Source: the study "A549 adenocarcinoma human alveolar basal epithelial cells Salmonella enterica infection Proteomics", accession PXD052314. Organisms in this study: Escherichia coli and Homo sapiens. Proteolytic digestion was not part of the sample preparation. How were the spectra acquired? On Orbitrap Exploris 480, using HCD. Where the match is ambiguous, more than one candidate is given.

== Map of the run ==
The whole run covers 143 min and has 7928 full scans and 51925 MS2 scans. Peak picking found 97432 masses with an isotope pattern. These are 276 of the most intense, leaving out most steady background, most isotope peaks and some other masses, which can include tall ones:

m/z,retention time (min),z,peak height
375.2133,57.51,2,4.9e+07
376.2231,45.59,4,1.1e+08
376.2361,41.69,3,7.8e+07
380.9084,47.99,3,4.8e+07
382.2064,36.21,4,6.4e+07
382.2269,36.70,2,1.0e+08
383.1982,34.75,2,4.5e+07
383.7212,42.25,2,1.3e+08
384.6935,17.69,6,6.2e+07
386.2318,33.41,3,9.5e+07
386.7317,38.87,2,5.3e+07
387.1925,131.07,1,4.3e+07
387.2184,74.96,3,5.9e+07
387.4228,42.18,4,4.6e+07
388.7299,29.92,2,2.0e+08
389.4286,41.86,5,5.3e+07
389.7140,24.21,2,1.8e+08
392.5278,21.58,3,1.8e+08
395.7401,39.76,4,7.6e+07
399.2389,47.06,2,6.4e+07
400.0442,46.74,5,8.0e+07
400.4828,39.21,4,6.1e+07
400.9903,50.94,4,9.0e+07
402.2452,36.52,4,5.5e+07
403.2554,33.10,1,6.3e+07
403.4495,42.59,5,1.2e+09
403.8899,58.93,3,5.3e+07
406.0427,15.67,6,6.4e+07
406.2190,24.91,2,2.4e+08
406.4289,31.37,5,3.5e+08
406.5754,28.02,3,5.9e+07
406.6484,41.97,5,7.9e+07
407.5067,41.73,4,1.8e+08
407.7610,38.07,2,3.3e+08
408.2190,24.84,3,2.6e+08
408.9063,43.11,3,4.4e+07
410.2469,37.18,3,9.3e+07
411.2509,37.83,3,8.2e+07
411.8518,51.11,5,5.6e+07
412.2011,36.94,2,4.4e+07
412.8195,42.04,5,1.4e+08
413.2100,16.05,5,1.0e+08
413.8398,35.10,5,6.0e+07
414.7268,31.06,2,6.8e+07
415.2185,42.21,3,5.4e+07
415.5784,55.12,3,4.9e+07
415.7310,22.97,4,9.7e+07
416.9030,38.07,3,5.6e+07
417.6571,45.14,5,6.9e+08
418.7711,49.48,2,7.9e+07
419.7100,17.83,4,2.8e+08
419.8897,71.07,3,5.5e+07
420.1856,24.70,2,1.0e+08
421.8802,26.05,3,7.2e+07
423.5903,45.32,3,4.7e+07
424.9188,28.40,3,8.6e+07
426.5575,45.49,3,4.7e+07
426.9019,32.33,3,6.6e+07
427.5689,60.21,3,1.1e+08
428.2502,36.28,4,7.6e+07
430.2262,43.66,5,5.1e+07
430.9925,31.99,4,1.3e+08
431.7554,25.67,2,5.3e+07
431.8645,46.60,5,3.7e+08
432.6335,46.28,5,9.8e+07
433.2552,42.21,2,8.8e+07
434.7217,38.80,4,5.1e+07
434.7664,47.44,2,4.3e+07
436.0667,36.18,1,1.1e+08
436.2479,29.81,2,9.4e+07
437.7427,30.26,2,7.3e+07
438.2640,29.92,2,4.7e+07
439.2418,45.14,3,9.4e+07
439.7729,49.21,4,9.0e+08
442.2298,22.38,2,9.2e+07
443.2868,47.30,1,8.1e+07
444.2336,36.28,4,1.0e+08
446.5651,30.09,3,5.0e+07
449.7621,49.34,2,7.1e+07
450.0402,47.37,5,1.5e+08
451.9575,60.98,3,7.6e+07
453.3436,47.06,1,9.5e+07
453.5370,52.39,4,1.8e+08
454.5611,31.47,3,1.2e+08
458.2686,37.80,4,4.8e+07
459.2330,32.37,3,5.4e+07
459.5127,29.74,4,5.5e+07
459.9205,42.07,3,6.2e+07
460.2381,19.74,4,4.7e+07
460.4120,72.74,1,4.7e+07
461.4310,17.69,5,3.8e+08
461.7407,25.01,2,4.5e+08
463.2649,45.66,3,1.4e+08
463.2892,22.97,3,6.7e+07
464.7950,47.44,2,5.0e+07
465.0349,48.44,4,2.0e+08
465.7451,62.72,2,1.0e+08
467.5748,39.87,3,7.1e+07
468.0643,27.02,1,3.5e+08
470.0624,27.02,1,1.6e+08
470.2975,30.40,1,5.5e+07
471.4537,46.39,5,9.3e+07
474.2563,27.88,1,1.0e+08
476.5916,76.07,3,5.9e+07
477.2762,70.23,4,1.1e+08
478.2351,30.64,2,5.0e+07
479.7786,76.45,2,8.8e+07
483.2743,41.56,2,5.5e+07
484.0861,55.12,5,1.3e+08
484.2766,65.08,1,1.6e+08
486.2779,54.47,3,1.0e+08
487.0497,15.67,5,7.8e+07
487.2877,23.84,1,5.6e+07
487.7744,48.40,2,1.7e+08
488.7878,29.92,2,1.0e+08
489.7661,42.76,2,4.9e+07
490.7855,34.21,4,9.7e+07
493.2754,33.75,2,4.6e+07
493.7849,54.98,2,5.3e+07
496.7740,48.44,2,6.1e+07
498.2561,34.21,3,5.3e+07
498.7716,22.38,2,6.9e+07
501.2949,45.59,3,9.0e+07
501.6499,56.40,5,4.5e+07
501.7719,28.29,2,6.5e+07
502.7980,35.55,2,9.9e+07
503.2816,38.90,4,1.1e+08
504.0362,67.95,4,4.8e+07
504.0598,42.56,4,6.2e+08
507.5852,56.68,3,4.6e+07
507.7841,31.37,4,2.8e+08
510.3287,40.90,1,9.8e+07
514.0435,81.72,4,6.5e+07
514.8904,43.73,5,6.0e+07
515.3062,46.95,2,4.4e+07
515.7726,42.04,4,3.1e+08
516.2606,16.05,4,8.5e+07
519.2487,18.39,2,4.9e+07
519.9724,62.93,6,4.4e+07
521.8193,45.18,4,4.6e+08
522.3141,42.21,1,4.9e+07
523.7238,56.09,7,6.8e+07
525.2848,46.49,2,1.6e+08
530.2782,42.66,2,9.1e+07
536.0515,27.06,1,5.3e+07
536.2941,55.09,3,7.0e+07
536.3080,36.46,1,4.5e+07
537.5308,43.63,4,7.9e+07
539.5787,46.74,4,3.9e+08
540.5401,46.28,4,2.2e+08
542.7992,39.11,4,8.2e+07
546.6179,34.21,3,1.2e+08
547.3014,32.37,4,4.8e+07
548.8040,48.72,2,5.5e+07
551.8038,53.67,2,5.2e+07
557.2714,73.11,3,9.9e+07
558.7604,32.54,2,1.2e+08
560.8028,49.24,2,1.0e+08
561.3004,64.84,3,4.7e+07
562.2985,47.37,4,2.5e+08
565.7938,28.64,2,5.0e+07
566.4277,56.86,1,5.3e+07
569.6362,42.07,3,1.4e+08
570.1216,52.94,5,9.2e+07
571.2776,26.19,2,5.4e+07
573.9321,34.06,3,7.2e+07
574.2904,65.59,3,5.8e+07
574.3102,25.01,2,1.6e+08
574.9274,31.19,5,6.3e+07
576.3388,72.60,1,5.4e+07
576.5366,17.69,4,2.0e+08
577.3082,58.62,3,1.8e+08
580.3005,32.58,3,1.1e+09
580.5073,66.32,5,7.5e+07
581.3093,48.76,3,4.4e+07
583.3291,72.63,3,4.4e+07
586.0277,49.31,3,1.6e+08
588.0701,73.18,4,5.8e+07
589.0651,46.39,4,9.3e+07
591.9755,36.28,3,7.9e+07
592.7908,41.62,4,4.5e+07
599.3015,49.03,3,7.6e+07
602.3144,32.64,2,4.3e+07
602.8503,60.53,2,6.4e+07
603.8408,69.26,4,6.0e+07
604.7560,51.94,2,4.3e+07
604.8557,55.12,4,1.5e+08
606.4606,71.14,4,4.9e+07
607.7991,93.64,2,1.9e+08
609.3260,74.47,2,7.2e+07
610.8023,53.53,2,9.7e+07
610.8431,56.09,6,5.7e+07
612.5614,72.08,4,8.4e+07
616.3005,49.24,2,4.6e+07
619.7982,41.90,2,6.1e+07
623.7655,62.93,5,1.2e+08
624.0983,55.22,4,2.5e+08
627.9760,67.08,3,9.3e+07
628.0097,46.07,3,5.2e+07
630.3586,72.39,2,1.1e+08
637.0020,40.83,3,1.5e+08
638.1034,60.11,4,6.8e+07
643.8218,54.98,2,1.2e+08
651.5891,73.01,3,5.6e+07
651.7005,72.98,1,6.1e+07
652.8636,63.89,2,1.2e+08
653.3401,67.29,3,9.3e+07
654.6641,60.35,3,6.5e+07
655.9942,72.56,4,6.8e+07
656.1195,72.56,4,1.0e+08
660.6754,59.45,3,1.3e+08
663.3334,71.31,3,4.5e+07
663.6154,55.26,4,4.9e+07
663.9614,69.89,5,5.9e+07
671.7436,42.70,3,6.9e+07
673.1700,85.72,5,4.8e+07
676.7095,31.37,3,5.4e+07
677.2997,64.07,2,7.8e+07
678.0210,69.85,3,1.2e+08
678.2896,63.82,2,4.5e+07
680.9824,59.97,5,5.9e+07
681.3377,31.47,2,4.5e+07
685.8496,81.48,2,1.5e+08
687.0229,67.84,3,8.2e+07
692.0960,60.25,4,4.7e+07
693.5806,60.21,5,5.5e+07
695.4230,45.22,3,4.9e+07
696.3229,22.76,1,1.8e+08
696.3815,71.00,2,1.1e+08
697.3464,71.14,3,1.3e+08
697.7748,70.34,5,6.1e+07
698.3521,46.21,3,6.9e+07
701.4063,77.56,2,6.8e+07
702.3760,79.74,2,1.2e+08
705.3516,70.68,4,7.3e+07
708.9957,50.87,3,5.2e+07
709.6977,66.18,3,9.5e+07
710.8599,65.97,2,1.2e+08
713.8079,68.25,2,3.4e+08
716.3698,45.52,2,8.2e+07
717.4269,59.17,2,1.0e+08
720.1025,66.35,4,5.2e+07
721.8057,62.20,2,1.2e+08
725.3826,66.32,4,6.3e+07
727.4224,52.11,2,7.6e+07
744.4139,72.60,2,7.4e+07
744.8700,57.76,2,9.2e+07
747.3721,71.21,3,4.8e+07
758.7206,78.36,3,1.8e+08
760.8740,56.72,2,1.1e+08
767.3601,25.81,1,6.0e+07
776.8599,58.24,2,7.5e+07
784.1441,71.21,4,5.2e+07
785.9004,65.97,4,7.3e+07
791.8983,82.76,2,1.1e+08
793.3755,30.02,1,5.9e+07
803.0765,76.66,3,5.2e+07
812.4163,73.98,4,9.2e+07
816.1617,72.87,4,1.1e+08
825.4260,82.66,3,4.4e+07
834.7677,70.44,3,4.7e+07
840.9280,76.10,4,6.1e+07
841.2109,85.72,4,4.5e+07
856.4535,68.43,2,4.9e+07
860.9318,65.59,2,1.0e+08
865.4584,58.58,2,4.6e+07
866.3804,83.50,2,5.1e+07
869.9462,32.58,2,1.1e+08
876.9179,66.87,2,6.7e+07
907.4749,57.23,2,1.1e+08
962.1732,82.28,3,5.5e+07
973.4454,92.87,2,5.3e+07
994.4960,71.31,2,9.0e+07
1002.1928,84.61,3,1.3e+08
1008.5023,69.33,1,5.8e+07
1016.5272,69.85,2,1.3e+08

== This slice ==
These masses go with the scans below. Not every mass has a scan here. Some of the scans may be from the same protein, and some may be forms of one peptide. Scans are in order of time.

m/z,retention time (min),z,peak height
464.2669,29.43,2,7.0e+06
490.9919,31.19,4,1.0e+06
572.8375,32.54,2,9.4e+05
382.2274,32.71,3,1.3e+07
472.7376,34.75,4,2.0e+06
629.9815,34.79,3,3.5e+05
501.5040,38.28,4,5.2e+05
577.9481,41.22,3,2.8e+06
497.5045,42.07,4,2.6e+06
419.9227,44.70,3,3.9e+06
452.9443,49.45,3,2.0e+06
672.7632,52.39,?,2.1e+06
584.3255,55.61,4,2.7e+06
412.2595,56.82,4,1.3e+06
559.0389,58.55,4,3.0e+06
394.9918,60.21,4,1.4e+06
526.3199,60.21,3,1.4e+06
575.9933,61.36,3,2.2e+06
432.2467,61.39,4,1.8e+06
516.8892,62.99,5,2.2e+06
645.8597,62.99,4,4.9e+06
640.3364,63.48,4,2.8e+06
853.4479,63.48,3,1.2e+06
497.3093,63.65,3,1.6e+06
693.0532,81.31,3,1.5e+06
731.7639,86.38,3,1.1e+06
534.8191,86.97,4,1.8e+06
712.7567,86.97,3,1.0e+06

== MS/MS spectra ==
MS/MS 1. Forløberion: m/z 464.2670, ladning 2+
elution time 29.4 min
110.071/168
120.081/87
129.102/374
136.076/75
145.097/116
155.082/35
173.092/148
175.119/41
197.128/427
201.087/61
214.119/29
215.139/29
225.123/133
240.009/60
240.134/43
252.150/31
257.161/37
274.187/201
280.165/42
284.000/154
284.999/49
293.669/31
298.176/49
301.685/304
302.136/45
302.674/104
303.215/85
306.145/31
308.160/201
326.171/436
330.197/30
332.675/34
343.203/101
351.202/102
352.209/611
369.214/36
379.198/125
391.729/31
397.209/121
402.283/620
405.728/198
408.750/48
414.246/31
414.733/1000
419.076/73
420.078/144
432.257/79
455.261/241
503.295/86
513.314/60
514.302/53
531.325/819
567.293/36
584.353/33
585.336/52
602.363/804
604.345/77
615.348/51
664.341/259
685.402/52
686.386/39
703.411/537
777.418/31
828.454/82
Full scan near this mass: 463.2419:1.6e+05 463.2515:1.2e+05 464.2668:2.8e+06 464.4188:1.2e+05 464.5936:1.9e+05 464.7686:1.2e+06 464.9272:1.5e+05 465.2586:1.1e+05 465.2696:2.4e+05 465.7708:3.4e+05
Marked peaks:
ion	m/z
internal-TA-CO	145.097
internal-TA-H2O	155.082
internal-TA	173.092
a2	197.128
internal-AE	201.087
internal-LT	215.139
b2	225.123
y2-NH3	257.161
y2	274.187
a3	298.176
y5++	301.685
internal-TAE	302.136
b3-H2O	308.160
b3	326.171
y6-H2O++	343.203
y6++	352.209
a4	369.214
b4-H2O	379.198
b4	397.209
y3	402.283
b7++	405.728
y7++	408.750
internal-EKR	414.246
parent-H2O++	455.261
y4-H2O	513.314
y4-NH3	514.302
y4	531.325
y5-H2O	584.353
y5-NH3	585.336
y5	602.363
y6-H2O	685.402
y6-NH3	686.386
y6	703.411
Interpretation: [Gln->pyro-Glu]-QLTAEKRV
Posterior probability: 99%
Could also be: none close
From: Peroxiredoxin-6 (PRDX6, P30041)

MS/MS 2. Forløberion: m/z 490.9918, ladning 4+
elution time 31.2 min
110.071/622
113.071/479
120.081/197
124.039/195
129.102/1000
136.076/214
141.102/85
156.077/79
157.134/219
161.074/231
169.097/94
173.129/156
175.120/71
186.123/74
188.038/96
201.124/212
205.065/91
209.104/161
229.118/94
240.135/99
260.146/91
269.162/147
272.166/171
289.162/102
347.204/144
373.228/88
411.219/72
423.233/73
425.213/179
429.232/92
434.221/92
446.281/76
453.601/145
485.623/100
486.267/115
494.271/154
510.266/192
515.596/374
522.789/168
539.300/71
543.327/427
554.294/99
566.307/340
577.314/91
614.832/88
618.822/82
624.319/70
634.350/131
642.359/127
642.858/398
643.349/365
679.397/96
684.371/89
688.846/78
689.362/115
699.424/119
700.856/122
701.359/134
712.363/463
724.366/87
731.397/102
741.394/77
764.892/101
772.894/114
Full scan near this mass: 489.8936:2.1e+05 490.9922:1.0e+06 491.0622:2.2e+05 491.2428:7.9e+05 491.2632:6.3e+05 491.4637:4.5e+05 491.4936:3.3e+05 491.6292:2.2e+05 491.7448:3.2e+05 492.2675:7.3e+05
Marked peaks:
ion	m/z
a2	161.074
y1	175.120
y5++	272.166
y3	347.204
y8-H2O++	429.232
y14+++	515.596
y5	543.327
y11++	624.319
y12++	688.846
y13++	724.366
y14++	772.894
Interpretation: GMLDPAEKDEKGM[Oxidation]PVTAR
Posterior probability: 50%
Could also be: GM[Oxidation]LDPAEKDEKGMPVTAR (confidence 40%)
Localization is not certain.
From: Peroxiredoxin-6 (PRDX6, P30041)

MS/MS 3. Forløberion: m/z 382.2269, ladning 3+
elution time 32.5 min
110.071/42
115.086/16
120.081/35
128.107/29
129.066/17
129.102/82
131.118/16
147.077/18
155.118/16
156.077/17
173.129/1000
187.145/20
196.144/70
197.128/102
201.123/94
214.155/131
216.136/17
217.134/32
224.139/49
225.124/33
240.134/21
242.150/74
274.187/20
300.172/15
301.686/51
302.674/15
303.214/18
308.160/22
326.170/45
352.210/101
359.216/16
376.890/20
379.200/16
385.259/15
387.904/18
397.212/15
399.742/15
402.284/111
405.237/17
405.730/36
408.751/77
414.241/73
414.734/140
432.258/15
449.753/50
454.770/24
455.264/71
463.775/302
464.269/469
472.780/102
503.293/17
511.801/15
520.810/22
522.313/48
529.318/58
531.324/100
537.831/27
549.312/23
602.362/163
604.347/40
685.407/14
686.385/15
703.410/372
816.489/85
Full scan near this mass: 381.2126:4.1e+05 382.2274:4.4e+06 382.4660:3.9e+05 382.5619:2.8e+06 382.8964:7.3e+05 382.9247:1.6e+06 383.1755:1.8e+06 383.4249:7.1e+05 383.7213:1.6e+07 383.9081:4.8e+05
Relative to scan 1, the neutral mass is about 217.14 Da heavier. Recurring here: that scan's y2, y3, y4, y5, y5++, y6, y6++ and y7++.
Marked peaks:
ion	m/z
a2	173.129
b2	201.123
internal-LQ-CO	214.155
internal-LQ	242.150
y2	274.187
y5++	301.686
y6++	352.210
y3-NH3	385.259
y7-H2O++	399.742
y3	402.284
y7++	408.751
y8-H2O++	463.775
y8-NH3++	464.269
y8++	472.780
y9-NH3++	520.810
y9++	529.318
y4	531.324
y5	602.362
y6-H2O	685.407
y6-NH3	686.385
y6	703.410
y7	816.489
Interpretation: SLQLTAEKRV
Posterior probability: 99%
Could also be: none close
From: Peroxiredoxin-6 (PRDX6, P30041)

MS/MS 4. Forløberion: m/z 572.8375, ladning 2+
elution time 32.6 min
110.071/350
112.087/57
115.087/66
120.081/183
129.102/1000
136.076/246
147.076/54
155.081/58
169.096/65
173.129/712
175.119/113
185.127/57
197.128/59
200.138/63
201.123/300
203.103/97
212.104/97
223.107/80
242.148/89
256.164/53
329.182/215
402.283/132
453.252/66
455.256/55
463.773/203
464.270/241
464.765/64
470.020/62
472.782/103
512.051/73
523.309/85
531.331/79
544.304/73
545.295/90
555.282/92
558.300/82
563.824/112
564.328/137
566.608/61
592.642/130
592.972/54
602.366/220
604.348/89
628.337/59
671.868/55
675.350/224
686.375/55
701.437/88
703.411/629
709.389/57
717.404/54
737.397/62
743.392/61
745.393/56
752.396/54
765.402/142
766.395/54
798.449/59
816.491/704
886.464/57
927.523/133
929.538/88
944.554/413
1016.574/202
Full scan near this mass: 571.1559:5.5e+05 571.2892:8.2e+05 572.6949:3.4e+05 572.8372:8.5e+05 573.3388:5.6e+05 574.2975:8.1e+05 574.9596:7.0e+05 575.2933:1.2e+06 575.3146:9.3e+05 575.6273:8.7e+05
The same neutral mass as scan 3, in a different charge state and at about the same time. Recurring here: scan 3's b2, y3, y4, y5, y6, y7 and y8++.
Marked peaks:
ion	m/z
R-NH3 immonium	112.087
a2	173.129
b2	201.123
internal-LQ	242.148
b3	329.182
y3	402.283
y8-H2O++	463.773
y8-NH3++	464.270
y8++	472.782
y4	531.331
parent-NH3++	564.328
y5	602.366
y6-NH3	686.375
y6	703.411
b7	743.392
y7	816.491
y8-NH3	927.523
y8	944.554
Interpretation: SLQLTAEKRV
Posterior probability: 98%
Could also be: none close
From: Peroxiredoxin-6 (PRDX6, P30041)

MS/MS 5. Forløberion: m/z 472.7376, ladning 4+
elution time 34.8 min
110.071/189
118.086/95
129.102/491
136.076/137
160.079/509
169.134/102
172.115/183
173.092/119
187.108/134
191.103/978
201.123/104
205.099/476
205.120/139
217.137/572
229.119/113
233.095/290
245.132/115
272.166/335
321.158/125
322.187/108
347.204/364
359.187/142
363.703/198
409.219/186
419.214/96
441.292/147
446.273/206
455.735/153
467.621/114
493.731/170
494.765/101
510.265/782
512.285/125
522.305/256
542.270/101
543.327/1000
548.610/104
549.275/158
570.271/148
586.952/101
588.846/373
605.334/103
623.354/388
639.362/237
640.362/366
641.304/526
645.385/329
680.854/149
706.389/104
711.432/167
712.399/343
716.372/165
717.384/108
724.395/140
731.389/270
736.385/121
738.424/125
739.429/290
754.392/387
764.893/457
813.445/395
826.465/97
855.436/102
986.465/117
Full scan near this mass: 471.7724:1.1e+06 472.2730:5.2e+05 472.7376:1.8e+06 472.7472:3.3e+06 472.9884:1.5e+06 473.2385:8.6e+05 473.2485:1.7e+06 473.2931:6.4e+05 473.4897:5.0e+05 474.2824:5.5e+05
Marked peaks:
ion	m/z
a2	217.137
b2	245.132
y5++	272.166
y3	347.204
y4	446.273
y9++	494.765
y14+++	510.265
y5	543.327
y15+++	548.610
b10-H2O++	570.271
y12++	680.854
y13++	716.372
y7	731.389
y14++	764.893
Interpretation: MLDPAEKDEKGMPVTAR
Posterior probability: 99%
Could also be: none close
From: Peroxiredoxin-6 (PRDX6, P30041)
Probable second peptide in the scan: MTTVHAITA [z=2] - y2 191.103, b2 233.095, y5 512.285, b6 641.304, y7 712.399, b7 754.392, y8 813.445, b8 855.436

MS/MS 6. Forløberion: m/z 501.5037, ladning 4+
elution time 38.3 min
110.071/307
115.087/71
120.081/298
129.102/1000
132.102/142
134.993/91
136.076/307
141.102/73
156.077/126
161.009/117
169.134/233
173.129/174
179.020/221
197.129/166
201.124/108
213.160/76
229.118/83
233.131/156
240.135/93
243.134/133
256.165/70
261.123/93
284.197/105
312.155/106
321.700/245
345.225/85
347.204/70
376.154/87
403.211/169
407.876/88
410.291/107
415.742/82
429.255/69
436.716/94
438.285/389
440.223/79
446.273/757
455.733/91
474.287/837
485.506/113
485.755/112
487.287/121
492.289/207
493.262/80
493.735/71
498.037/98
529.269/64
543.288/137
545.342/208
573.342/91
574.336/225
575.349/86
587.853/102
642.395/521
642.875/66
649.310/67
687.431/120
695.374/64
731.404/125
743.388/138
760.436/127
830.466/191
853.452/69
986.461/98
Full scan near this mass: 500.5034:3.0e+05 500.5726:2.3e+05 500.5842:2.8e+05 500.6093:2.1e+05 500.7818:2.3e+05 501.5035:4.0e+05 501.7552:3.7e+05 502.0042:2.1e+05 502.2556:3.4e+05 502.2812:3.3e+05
Marked peaks:
ion	m/z
b2-CH4SO	197.129
a2	233.131
b3-CH4SO	312.155
y6++	321.700
y3	345.225
b3	376.154
y4	446.273
parent-CH4SO++++	485.506
parent-CH4SO++++ 13C	485.755
y15+++	543.288
y5	545.342
y6	642.395
Interpretation: M[Oxidation]LDPAEKDEKGMPVTARV
Posterior probability: 90%
Could also be: none close
From: Peroxiredoxin-6 (PRDX6, P30041)

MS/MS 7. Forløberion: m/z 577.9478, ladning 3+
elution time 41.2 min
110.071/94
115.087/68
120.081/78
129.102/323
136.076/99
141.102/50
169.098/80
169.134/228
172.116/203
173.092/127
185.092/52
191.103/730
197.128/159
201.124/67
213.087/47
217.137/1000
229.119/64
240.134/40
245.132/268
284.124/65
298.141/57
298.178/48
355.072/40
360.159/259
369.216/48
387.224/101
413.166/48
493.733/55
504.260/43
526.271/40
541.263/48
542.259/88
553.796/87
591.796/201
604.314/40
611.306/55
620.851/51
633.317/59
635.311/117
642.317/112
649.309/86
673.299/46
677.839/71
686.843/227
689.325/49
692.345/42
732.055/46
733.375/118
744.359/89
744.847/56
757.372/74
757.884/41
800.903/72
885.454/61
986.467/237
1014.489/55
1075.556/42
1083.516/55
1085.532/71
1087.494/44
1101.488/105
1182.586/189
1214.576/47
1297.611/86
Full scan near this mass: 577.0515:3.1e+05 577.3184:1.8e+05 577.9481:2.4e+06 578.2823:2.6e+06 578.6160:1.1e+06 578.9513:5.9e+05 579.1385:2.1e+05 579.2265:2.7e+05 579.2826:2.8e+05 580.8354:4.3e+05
Relative to scan 5, this peptide measures about 156.10 Da lighter. Recurring here: that scan's b2. Shifted by that mass, divided by the ion's charge: that scan's y3 to 191.103 (y2 here), y5 to 387.224 (y4 here), y14++ to 686.843 (y13++ here).
Marked peaks:
ion	m/z
internal-PA-CO	141.102
internal-PA	169.098
internal-PV-CO	169.134
y2-H2O	173.092
internal-DP-CO	185.092
y2	191.103
internal-PV	197.128
internal-VT	201.124
internal-DP	213.087
a2	217.137
internal-LD	229.119
b2	245.132
internal-DPA	284.124
internal-PAE	298.141
internal-PVT	298.178
b3	360.159
y4-H2O	369.216
y4	387.224
internal-DPAE	413.166
internal-PAEKD	541.263
y13-H2O++	677.839
y13++	686.843
y14++	744.359
y15++	800.903
y10	1075.556
b11	1214.576
Interpretation: MLDPAEKDEKGMPVTA
Posterior probability: 90%
Could also be: none close
From: Peroxiredoxin-6 (PRDX6, P30041)

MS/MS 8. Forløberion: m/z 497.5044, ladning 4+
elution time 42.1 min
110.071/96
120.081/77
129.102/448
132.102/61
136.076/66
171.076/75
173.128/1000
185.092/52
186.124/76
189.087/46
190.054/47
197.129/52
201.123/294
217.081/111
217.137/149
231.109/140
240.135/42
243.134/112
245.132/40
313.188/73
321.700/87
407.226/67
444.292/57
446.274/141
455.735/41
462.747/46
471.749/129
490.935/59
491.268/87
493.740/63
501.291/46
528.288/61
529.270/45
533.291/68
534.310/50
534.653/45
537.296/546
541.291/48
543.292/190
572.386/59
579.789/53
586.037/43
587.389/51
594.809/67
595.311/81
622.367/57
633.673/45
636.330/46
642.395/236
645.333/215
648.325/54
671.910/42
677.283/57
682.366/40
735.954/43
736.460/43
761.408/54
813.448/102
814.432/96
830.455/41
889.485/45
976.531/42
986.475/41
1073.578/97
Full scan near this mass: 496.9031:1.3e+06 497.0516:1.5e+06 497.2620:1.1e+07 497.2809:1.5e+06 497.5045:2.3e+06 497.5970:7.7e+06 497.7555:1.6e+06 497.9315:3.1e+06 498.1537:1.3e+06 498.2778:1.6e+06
Compared with scan 6, the neutral mass is about 16.00 Da lighter. Recurring here: that scan's y4, y6, y6++ and y15+++.
Marked peaks:
ion	m/z
a2	217.137
b2	245.132
y6-NH3++	313.188
y6++	321.700
y4	446.274
y15+++	543.292
y6	642.395
y15++	814.432
y8	830.455
Interpretation: MLDPAEKDEKGMPVTARV
Posterior probability: 90%
Could also be: none close
From: Peroxiredoxin-6 (PRDX6, P30041)

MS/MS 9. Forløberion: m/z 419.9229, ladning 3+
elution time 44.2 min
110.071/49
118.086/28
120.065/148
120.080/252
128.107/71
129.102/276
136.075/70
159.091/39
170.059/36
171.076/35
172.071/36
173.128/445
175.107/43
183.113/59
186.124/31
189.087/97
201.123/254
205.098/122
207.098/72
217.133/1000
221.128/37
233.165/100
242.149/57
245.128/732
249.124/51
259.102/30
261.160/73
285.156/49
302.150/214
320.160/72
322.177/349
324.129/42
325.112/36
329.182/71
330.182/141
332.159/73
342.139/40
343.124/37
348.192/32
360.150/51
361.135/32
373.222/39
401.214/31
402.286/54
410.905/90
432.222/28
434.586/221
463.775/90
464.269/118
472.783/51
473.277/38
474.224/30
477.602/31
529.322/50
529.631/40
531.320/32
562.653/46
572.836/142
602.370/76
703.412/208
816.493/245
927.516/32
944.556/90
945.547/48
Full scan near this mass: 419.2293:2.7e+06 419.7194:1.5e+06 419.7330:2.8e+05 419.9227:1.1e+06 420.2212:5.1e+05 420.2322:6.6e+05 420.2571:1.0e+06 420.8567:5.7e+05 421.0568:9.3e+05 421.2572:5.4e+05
Against scan 4, the neutral mass is about 113.09 Da heavier. The peaks in common include scan 4's y3, y4, y5, y6, y7, y8 and y8++.
Marked peaks:
ion	m/z
y1	118.086
a2	173.128
b2-H2O	183.113
b2	201.123
internal-SLQ	329.182
y3	402.286
y8-H2O++	463.775
y8-NH3++	464.269
y8++	472.783
y9++	529.322
y4	531.320
y10++	572.836
y5	602.370
y6	703.412
y7	816.493
y8-NH3	927.516
y8	944.556
Interpretation: ISLQLTAEKRV
Posterior probability: 99%
Could also be: none close
From: Peroxiredoxin-6 (PRDX6, P30041)

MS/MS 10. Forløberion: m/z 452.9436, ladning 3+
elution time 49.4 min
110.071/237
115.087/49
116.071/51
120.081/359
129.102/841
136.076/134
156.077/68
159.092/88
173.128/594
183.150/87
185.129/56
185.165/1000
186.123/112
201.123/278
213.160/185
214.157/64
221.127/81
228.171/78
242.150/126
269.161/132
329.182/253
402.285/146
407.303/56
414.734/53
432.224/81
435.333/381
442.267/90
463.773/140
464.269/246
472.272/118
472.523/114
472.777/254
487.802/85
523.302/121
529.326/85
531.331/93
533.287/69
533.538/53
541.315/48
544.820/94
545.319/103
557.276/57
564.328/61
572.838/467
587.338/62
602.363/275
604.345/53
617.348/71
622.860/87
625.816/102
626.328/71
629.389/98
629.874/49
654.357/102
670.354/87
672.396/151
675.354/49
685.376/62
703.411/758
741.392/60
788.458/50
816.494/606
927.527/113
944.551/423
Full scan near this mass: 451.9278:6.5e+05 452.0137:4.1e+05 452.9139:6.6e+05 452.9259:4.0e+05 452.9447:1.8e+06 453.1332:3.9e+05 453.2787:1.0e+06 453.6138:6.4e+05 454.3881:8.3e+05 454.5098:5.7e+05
Relative to scan 9, this peptide measures about 99.06 Da heavier. Shared peaks include scan 9's y4, y5, y6, y7, y8, y8++, y9++ and y10++.
Marked peaks:
ion	m/z
internal-IS-CO	173.128
a2	185.165
internal-IS	201.123
b2	213.160
internal-LQ-CO	214.157
internal-LQ	242.150
internal-SLQ	329.182
y3	402.285
internal-ISLQ	442.267
y8-H2O++	463.773
y8-NH3++	464.269
y8++	472.777
y9++	529.326
y4	531.331
y10-NH3++	564.328
y10++	572.838
y5	602.363
y11++	629.389
y6	703.411
y7	816.494
y8-NH3	927.527
y8	944.551
Interpretation: VISLQLTAEKRV
Posterior probability: 99%
Could also be: none close
From: Peroxiredoxin-6 (PRDX6, P30041)

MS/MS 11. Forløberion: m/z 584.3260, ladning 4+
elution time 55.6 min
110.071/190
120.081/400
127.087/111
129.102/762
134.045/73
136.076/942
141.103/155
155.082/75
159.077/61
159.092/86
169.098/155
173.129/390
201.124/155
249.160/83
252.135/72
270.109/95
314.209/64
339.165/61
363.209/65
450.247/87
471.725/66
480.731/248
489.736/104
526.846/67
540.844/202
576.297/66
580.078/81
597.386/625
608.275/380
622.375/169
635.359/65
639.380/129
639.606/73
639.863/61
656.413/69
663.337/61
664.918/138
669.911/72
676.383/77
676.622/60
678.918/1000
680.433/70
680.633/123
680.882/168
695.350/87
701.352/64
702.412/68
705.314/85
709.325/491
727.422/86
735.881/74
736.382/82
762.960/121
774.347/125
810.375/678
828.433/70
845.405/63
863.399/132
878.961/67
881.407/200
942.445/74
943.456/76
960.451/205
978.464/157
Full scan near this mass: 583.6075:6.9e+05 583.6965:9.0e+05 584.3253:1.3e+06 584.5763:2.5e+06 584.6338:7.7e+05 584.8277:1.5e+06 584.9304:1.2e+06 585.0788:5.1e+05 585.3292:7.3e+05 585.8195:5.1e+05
Marked peaks:
ion	m/z
F immonium	120.081
a2	127.087
y1	134.045
Y immonium	136.076
internal-PA-CO	141.103
b2	155.082
internal-TG	159.077
internal-PA	169.098
internal-LS-CO	173.129
internal-LS	201.124
b3	270.109
internal-LSI	314.209
y9-H2O++	480.731
y9++	489.736
b10++	540.844
parent-NH3++++	580.078
b11++	597.386
y5	608.275
b6	639.380
b12-H2O++	669.911
b12++	678.918
y6	709.325
b14++	762.960
y7	810.375
y8-H2O	863.399
y8	881.407
y9-H2O	960.451
y9	978.464
Interpretation: GPDKKLKLSILYPATTGRNFD
Posterior probability: 99%
Could also be: none close
From: Peroxiredoxin-6 (PRDX6, P30041)

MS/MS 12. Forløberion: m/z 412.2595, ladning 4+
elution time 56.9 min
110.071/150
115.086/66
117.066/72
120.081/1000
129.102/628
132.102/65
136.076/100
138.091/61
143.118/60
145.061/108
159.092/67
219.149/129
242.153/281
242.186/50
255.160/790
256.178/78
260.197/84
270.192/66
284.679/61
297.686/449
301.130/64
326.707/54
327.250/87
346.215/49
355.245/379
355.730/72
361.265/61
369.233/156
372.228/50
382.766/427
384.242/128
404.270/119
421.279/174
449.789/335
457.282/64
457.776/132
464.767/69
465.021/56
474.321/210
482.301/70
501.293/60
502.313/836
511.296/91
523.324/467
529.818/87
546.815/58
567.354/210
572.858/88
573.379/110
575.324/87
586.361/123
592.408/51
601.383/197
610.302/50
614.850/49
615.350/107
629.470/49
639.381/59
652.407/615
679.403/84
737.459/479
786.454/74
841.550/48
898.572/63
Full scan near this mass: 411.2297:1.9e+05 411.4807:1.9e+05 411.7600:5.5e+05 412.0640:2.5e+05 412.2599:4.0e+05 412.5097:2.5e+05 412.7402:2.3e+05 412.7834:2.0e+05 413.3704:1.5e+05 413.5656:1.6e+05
Marked peaks:
ion	m/z
b2-NH3++	120.081
y1	132.102
y2-H2O	242.186
b2	256.178
y2	260.197
a3	327.250
internal-VVF	346.215
b3	355.245
y7++	421.279
y8++	449.789
a4	474.321
b4	502.313
y9++	523.324
y10++	572.858
b5	601.383
y5	629.470
y7	841.550
y8	898.572
Interpretation: RVVFVFGPDKKLKL
Posterior probability: 99%
Could also be: none close
From: Peroxiredoxin-6 (PRDX6, P30041)

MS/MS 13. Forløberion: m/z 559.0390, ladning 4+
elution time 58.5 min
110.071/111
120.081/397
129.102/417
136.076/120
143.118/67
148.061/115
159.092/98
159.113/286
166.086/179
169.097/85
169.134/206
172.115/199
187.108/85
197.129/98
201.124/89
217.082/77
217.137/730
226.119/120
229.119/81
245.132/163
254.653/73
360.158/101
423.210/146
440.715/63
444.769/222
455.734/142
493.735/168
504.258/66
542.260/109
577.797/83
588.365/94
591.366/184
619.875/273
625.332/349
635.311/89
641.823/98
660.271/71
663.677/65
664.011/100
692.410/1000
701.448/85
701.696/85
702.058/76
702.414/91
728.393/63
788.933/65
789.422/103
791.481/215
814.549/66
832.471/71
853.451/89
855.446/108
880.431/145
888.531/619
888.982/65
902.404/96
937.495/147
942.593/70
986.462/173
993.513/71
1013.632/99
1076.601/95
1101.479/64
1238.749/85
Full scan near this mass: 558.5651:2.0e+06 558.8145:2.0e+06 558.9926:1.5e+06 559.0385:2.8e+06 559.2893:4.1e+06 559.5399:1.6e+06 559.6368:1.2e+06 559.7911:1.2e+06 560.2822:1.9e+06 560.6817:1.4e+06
Compared with scan 8, the neutral mass is about 246.14 Da heavier. The peaks in common include that scan's b2. Shifted by that mass, divided by the ion's charge: that scan's y4 to 692.410 (y6 here), y6 to 888.531 (y8 here), y6++ to 444.769 (y8++ here), y8 to 1076.601 (y10 here), y15++ to 937.495 (y17++ here).
Marked peaks:
ion	m/z
F immonium	120.081
y1	166.086
internal-PA	169.097
internal-PV-CO	169.134
internal-PV	197.129
internal-VT	201.124
a2	217.137
internal-LD	229.119
b2	245.132
b3	360.158
y8++	444.769
y5	591.366
y17+++	625.332
y18+++	663.677
y18+++ 13C	664.011
y6	692.410
y14++	788.933
y7	791.481
y15++	853.451
y8	888.531
y16++	888.982
y17++	937.495
y10	1076.601
Interpretation: MLDPAEKDEKGMPVTARVVF
Posterior probability: 99%
Could also be: none close
From: Peroxiredoxin-6 (PRDX6, P30041)
Probable second peptide in the scan: RHEIEGTGLPQAQLLWRKV [z=4] - b3 423.210, y4 588.365, y5 701.448, b8 880.431, y7 942.593, b9 993.513, y8 1013.632

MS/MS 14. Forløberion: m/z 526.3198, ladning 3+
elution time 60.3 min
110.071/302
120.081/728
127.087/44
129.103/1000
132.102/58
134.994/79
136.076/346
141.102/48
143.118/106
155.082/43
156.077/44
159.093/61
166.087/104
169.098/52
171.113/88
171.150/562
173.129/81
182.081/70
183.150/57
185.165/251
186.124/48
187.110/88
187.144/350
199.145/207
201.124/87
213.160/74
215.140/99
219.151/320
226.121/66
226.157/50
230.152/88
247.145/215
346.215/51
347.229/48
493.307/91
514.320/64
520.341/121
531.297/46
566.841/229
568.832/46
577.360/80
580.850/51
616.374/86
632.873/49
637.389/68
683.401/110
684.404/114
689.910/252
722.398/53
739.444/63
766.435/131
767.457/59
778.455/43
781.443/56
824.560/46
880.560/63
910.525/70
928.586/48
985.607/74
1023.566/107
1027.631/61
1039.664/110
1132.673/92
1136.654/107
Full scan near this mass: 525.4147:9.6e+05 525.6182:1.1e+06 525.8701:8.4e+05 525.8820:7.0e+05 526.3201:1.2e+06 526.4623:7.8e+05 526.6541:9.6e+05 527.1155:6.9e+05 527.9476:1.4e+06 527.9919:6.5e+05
Marked peaks:
ion	m/z
F immonium	120.081
a2	171.150
b2	199.145
y2-H2O	201.124
b3	346.215
y3	347.229
y9++	493.307
y10++	566.841
y11++	616.374
y12++	689.910
y13++	739.444
y8	928.586
y9	985.607
y10	1132.673
Interpretation: VVFVFGPDKKLKLS
Posterior probability: 98%
Could also be: none close
From: Peroxiredoxin-6 (PRDX6, P30041)

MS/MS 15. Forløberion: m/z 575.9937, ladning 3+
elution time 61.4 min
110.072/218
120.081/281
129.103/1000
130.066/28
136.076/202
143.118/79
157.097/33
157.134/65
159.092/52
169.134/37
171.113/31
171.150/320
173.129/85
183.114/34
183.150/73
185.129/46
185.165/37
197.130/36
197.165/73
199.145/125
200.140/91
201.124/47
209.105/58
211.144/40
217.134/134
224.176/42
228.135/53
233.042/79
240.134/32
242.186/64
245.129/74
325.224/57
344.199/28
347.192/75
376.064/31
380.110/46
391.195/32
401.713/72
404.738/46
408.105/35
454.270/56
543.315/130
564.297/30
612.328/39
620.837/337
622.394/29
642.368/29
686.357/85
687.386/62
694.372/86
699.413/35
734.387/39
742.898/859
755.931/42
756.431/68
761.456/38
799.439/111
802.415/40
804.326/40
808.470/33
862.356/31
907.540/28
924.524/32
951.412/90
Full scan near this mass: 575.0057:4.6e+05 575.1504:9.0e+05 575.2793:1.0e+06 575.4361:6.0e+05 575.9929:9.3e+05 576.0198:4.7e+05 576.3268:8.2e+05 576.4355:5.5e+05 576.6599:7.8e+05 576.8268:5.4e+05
Marked peaks:
ion	m/z
F immonium	120.081
b2-H2O	224.176
b2	242.186
y5++	344.199
y6++	401.713
b8-NH3++	454.270
y10-NH3++	612.328
y10++	620.837
y5	687.386
y11++	694.372
y12-NH3++	734.387
y12++	742.898
y13++	799.439
y6	802.415
Interpretation: KLPFPIIDDRNREL
Posterior probability: 90%
Could also be: none close
From: Peroxiredoxin-6 (PRDX6, P30041)

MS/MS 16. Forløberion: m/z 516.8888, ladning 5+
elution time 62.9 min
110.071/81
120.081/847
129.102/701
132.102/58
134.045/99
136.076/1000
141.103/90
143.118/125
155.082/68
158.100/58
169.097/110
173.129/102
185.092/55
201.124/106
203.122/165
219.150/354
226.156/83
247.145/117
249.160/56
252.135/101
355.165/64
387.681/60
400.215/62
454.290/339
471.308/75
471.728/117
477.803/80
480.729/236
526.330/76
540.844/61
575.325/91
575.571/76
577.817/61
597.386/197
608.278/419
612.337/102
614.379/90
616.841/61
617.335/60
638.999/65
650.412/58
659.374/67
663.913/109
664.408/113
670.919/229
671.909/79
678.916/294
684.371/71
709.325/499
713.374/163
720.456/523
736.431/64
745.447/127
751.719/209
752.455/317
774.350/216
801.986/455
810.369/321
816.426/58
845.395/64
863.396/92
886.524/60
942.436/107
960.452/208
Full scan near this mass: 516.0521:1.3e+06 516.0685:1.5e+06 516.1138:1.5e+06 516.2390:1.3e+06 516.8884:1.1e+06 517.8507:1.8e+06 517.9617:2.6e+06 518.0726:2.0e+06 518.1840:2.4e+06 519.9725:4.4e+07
Compared with scan 11, the neutral mass is about 246.13 Da heavier. The peaks in common include scan 11's y1, y5, y6 and y7. Shifted by that mass, divided by the ion's charge: scan 11's b10++ to 663.913 (b12++ here), b11++ to 720.456 (b13++ here), b12++ to 801.986 (b14++ here).
Marked peaks:
ion	m/z
F immonium	120.081
y1	134.045
Y immonium	136.076
internal-PA-CO	141.103
internal-GP	155.082
internal-PA	169.097
internal-LS-CO	173.129
internal-LS	201.124
a2	219.150
b2	247.145
y6++	355.165
y9-H2O++	480.729
y5	608.278
b12++	663.913
y6	709.325
b13++	720.456
b14++	801.986
y7	810.369
y8-H2O	863.396
y9-H2O	960.452
Interpretation: VFGPDKKLKLSILYPATTGRNFD
Posterior probability: 90%
Could also be: none close
From: Peroxiredoxin-6 (PRDX6, P30041)

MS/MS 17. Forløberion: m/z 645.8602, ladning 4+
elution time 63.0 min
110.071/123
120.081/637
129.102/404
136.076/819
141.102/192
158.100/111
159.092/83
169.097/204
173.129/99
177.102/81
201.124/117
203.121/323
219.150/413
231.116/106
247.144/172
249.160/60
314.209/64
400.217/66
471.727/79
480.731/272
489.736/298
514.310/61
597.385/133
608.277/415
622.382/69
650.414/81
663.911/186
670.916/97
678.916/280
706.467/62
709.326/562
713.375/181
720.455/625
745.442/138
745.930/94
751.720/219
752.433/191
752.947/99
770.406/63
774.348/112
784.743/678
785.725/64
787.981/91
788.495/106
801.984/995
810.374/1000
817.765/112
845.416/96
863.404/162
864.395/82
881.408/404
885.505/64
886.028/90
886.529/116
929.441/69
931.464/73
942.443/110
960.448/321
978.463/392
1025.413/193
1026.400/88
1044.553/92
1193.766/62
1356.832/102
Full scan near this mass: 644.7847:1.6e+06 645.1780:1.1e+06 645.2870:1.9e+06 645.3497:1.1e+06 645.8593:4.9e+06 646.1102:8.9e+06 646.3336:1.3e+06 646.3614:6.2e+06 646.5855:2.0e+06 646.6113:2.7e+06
The same neutral mass as scan 16, at another charge and at about the same time. Recurring here: that scan's b2, b12++, b13++, b14++, y5, y6 and y7.
Marked peaks:
ion	m/z
F immonium	120.081
Y immonium	136.076
internal-PA-CO	141.102
internal-PA	169.097
internal-LS-CO	173.129
internal-LS	201.124
a2	219.150
b2	247.144
internal-LSI	314.209
y9-H2O++	480.731
y9++	489.736
y5	608.277
b12++	663.911
y6	709.326
b13++	720.455
b14++	801.984
y7	810.374
y8-H2O	863.404
y8	881.408
b16++	886.028
b16++ 13C	886.529
y9-H2O	960.448
y9	978.463
Interpretation: VFGPDKKLKLSILYPATTGRNFD
Posterior probability: 90%
Could also be: none close
From: Peroxiredoxin-6 (PRDX6, P30041)

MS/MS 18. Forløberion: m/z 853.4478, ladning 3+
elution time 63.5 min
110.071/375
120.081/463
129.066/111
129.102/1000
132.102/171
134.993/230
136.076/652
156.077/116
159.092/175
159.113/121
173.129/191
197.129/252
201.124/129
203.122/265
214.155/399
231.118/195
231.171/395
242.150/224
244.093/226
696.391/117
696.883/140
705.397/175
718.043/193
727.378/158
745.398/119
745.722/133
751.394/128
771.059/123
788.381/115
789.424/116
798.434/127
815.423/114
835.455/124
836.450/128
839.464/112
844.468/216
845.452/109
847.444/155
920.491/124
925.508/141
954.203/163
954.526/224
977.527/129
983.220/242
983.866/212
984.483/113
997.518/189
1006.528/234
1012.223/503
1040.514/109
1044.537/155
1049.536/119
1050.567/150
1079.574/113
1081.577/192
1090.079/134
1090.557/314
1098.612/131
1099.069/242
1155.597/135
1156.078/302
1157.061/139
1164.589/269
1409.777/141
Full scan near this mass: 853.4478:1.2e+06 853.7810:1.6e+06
Marked peaks:
ion	m/z
y1	132.102
W immonium	159.092
a2	214.155
y2	231.171
b2	242.150
b13-H2O++	696.391
b13-NH3++	696.883
b13++	705.397
b14-H2O++	789.424
b14++	798.434
parent-H2O+++	847.444
b19++	1049.536
b20-NH3++	1090.557
b20++	1099.069
b21-NH3++	1156.078
b21++	1164.589
b13	1409.777
Interpretation: QLTAEKRVATPVDWKDGDSVMVL
Posterior probability: 90%
Could also be: none close
From: Peroxiredoxin-6 (PRDX6, P30041)

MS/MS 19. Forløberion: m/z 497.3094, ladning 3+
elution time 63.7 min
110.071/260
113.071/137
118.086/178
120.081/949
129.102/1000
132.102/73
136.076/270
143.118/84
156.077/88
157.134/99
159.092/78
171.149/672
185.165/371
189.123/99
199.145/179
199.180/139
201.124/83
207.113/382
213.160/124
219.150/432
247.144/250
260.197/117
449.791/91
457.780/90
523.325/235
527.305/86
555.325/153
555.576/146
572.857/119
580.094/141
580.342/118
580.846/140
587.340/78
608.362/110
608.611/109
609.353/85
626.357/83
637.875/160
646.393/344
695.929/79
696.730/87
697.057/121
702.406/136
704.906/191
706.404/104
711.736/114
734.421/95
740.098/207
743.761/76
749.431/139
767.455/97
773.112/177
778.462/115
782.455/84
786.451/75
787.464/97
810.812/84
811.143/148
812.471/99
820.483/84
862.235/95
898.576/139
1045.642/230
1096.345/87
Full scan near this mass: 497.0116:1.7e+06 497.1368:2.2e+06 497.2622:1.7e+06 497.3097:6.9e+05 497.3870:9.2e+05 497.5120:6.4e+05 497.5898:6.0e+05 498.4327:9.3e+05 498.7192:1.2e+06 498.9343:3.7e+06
Compared with scan 14, this peptide measures about 87.03 Da lighter. Shared peaks include that scan's b2. Shifted by that mass, divided by the ion's charge: scan 14's y3 to 260.197 (y2 here), y9 to 898.576 (y8 here), y9++ to 449.791 (y8++ here), y10 to 1045.642 (y9 here), y10++ to 523.325 (y9++ here).
Marked peaks:
ion	m/z
F immonium	120.081
y1	132.102
a2	171.149
b2	199.145
y2	260.197
y8++	449.791
y9++	523.325
y10++	572.857
y11-NH3++	637.875
y11++	646.393
y12++	695.929
y8	898.576
y9	1045.642
Interpretation: VVFVFGPDKKLKL
Posterior probability: 99%
Could also be: none close
From: Peroxiredoxin-6 (PRDX6, P30041)

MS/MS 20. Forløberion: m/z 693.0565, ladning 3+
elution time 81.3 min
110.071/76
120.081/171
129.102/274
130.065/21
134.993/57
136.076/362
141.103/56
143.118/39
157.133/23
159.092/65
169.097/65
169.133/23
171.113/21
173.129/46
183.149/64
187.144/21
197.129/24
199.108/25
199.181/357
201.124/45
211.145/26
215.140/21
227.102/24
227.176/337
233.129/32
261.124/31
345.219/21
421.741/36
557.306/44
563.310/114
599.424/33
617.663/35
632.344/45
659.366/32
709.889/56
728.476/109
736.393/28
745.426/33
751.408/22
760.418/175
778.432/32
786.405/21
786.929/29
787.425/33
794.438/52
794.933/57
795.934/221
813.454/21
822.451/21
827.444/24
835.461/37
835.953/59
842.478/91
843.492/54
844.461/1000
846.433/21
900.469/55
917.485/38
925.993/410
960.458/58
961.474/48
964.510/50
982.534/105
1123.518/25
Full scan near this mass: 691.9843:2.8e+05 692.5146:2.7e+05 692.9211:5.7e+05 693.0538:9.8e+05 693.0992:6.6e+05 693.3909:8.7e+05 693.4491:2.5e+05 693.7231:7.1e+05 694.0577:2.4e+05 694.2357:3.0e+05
Marked peaks:
ion	m/z
F immonium	120.081
Y immonium	136.076
internal-PA-CO	141.103
internal-PA	169.097
a2	199.181
b2	227.176
internal-YP-CO	233.129
internal-YP	261.124
y15+++	563.310
y5	599.424
y16+++	617.663
y12++	709.889
y13-H2O++	751.408
b7	760.418
y14-H2O++	786.929
y14-NH3++	787.425
y14++	795.934
y15-H2O++	835.461
y15-NH3++	835.953
y7	843.492
y15++	844.461
y16-NH3++	917.485
y16++	925.993
y17++	982.534
Interpretation: ILYPATTGRNFDEILRVV
Posterior probability: 90%
Could also be: none close
From: Peroxiredoxin-6 (PRDX6, P30041)

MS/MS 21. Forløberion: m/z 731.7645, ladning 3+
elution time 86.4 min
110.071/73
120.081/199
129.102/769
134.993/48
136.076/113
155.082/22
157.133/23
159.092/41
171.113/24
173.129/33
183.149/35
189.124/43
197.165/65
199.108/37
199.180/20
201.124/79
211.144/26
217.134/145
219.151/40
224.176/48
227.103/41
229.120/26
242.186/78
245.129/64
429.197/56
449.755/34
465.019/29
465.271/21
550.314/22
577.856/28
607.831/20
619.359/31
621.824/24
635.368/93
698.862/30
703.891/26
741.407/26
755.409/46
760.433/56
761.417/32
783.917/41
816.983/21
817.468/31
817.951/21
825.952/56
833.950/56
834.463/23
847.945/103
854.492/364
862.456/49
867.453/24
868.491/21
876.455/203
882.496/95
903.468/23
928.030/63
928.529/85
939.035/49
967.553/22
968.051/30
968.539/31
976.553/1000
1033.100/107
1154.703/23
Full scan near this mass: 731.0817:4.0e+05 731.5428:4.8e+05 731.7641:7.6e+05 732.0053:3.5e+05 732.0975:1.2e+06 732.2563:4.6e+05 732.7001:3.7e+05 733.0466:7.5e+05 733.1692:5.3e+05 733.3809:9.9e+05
Against scan 15, the neutral mass is about 467.31 Da heavier. Shared peaks include that scan's b2. Shifted by that mass, divided by the ion's charge: that scan's y5 to 1154.703 (y10 here), y5++ to 577.856 (y10++ here), y6++ to 635.368 (y11++ here), y11++ to 928.030 (y16++ here), y12++ to 976.553 (y17++ here).
Marked peaks:
ion	m/z
F immonium	120.081
y2-H2O	171.113
internal-LP-CO	183.149
y2	189.124
internal-ID-CO	201.124
internal-LP	211.144
internal-PF-CO	217.134
b2-H2O	224.176
internal-ID	229.120
b2	242.186
internal-PF	245.129
y10++	577.856
y11++	635.368
b14++	854.492
y16++	928.030
y16++ 13C	928.529
y17-H2O++	967.553
y17-NH3++	968.051
y17++	976.553
y18++	1033.100
y10	1154.703
Interpretation: KLPFPIIDDRNRELAILLG
Posterior probability: 90%
Could also be: none close
From: Peroxiredoxin-6 (PRDX6, P30041)

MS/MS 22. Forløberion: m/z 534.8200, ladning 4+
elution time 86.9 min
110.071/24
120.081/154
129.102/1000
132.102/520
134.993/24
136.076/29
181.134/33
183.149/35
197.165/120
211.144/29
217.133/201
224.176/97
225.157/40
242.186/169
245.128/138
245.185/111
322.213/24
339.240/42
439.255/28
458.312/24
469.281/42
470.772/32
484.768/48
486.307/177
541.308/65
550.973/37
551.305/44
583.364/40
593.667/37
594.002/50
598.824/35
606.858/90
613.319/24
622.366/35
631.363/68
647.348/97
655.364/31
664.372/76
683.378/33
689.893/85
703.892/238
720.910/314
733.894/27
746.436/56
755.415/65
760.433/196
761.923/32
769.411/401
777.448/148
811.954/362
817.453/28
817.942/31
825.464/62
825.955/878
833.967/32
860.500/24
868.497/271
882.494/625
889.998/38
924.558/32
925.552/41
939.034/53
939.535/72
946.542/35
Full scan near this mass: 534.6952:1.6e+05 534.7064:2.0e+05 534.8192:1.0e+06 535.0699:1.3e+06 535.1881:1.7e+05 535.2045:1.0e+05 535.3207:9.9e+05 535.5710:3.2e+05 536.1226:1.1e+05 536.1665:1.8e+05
Against scan 21, the neutral mass is about 57.02 Da lighter. Recurring here: scan 21's b2. Moved by the same mass, divided by the ion's charge: scan 21's y2 to 132.102 (y1 here), y11++ to 606.858 (y10++ here).
Marked peaks:
ion	m/z
F immonium	120.081
y1	132.102
b2-H2O	224.176
b2-NH3	225.157
b2	242.186
y2	245.185
b3-NH3	322.213
b3	339.240
internal-PIID	439.255
a4	458.312
b4-NH3	469.281
b4	486.307
b5	583.364
b15+++	593.667
b15+++ 13C	594.002
y10++	606.858
b16+++	631.363
b11++	655.364
y11++	664.372
internal-PFPIID	683.378
y12++	720.910
y13++	777.448
b15++	889.998
b8	924.558
y16-H2O++	939.034
y16-NH3++	939.535
b16++	946.542
Interpretation: KLPFPIIDDRNRELAILL
Posterior probability: 99%
Could also be: none close
From: Peroxiredoxin-6 (PRDX6, P30041)

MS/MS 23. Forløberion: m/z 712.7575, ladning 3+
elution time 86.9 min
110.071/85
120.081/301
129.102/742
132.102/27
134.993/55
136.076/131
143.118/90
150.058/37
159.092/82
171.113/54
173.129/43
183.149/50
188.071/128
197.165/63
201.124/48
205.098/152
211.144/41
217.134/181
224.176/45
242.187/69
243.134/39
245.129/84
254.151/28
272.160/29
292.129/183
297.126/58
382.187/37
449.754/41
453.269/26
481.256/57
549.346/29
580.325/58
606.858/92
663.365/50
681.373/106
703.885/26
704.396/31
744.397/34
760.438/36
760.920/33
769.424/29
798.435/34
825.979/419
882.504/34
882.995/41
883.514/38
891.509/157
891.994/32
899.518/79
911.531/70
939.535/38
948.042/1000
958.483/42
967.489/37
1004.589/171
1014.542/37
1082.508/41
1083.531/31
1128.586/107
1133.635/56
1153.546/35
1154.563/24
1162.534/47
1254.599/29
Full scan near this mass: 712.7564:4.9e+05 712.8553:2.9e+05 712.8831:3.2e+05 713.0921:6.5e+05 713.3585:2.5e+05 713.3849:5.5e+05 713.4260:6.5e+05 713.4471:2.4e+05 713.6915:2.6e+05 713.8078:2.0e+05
Same neutral mass as scan 22, at another charge and at about the same time. Shared peaks include scan 22's b2, y1 and y10++.
Marked peaks:
ion	m/z
F immonium	120.081
y1	132.102
b2-H2O	224.176
b2	242.187
y9++	549.346
y10++	606.858
y14++	825.979
y15++	899.518
y16-NH3++	939.535
y16++	948.042
y17++	1004.589
Interpretation: KLPFPIIDDRNRELAILL
Posterior probability: 90%
Could also be: none close
From: Peroxiredoxin-6 (PRDX6, P30041)
Probable second peptide in the scan: GLTADARLLCNFM [z=2] - y1 150.058, b2 171.113, b3 272.160, y2 297.126, b9 911.531, y8 967.489, b10 1014.542, y9 1082.508, b11 1128.586, y10 1153.546, y11 1254.599

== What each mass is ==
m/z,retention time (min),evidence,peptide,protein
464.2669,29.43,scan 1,[Gln->pyro-Glu]-QLTAEKRV,PRDX6
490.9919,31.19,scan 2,GMLDPAEKDEKGM[Oxidation]PVTAR (site uncertain),PRDX6
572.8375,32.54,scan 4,SLQLTAEKRV,PRDX6
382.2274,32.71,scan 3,SLQLTAEKRV,PRDX6
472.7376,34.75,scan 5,MLDPAEKDEKGMPVTAR,PRDX6
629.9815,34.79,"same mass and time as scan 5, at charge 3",MLDPAEKDEKGMPVTAR,PRDX6
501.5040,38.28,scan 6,M[Oxidation]LDPAEKDEKGMPVTARV,PRDX6
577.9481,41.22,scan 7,MLDPAEKDEKGMPVTA,PRDX6
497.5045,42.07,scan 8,MLDPAEKDEKGMPVTARV,PRDX6
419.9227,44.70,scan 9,ISLQLTAEKRV,PRDX6
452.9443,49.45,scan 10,VISLQLTAEKRV,PRDX6
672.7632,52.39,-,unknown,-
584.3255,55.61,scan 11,GPDKKLKLSILYPATTGRNFD,PRDX6
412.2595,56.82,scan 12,RVVFVFGPDKKLKL,PRDX6
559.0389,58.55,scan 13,MLDPAEKDEKGMPVTARVVF,PRDX6
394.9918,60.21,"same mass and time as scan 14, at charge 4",VVFVFGPDKKLKLS,PRDX6
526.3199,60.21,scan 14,VVFVFGPDKKLKLS,PRDX6
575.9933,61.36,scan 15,KLPFPIIDDRNREL,PRDX6
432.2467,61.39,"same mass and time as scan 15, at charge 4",KLPFPIIDDRNREL,PRDX6
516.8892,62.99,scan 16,VFGPDKKLKLSILYPATTGRNFD,PRDX6
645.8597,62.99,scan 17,VFGPDKKLKLSILYPATTGRNFD,PRDX6
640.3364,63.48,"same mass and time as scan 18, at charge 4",QLTAEKRVATPVDWKDGDSVMVL,PRDX6
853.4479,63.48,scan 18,QLTAEKRVATPVDWKDGDSVMVL,PRDX6
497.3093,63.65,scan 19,VVFVFGPDKKLKL,PRDX6
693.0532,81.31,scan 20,ILYPATTGRNFDEILRVV,PRDX6
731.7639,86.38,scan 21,KLPFPIIDDRNRELAILLG,PRDX6
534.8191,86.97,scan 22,KLPFPIIDDRNRELAILL,PRDX6
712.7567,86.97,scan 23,KLPFPIIDDRNRELAILL,PRDX6

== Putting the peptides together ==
- Scans 1, 2, 3, 4, 5, 6, 7, 8, 9, 10, 11, 12, 13, 14, 15, 16, 17, 18, 19, 20, 21, 22 and 23: 19 peptides of Peroxiredoxin-6 (PRDX6, P30041). These scans cover residues 97-190 of its 224 residues.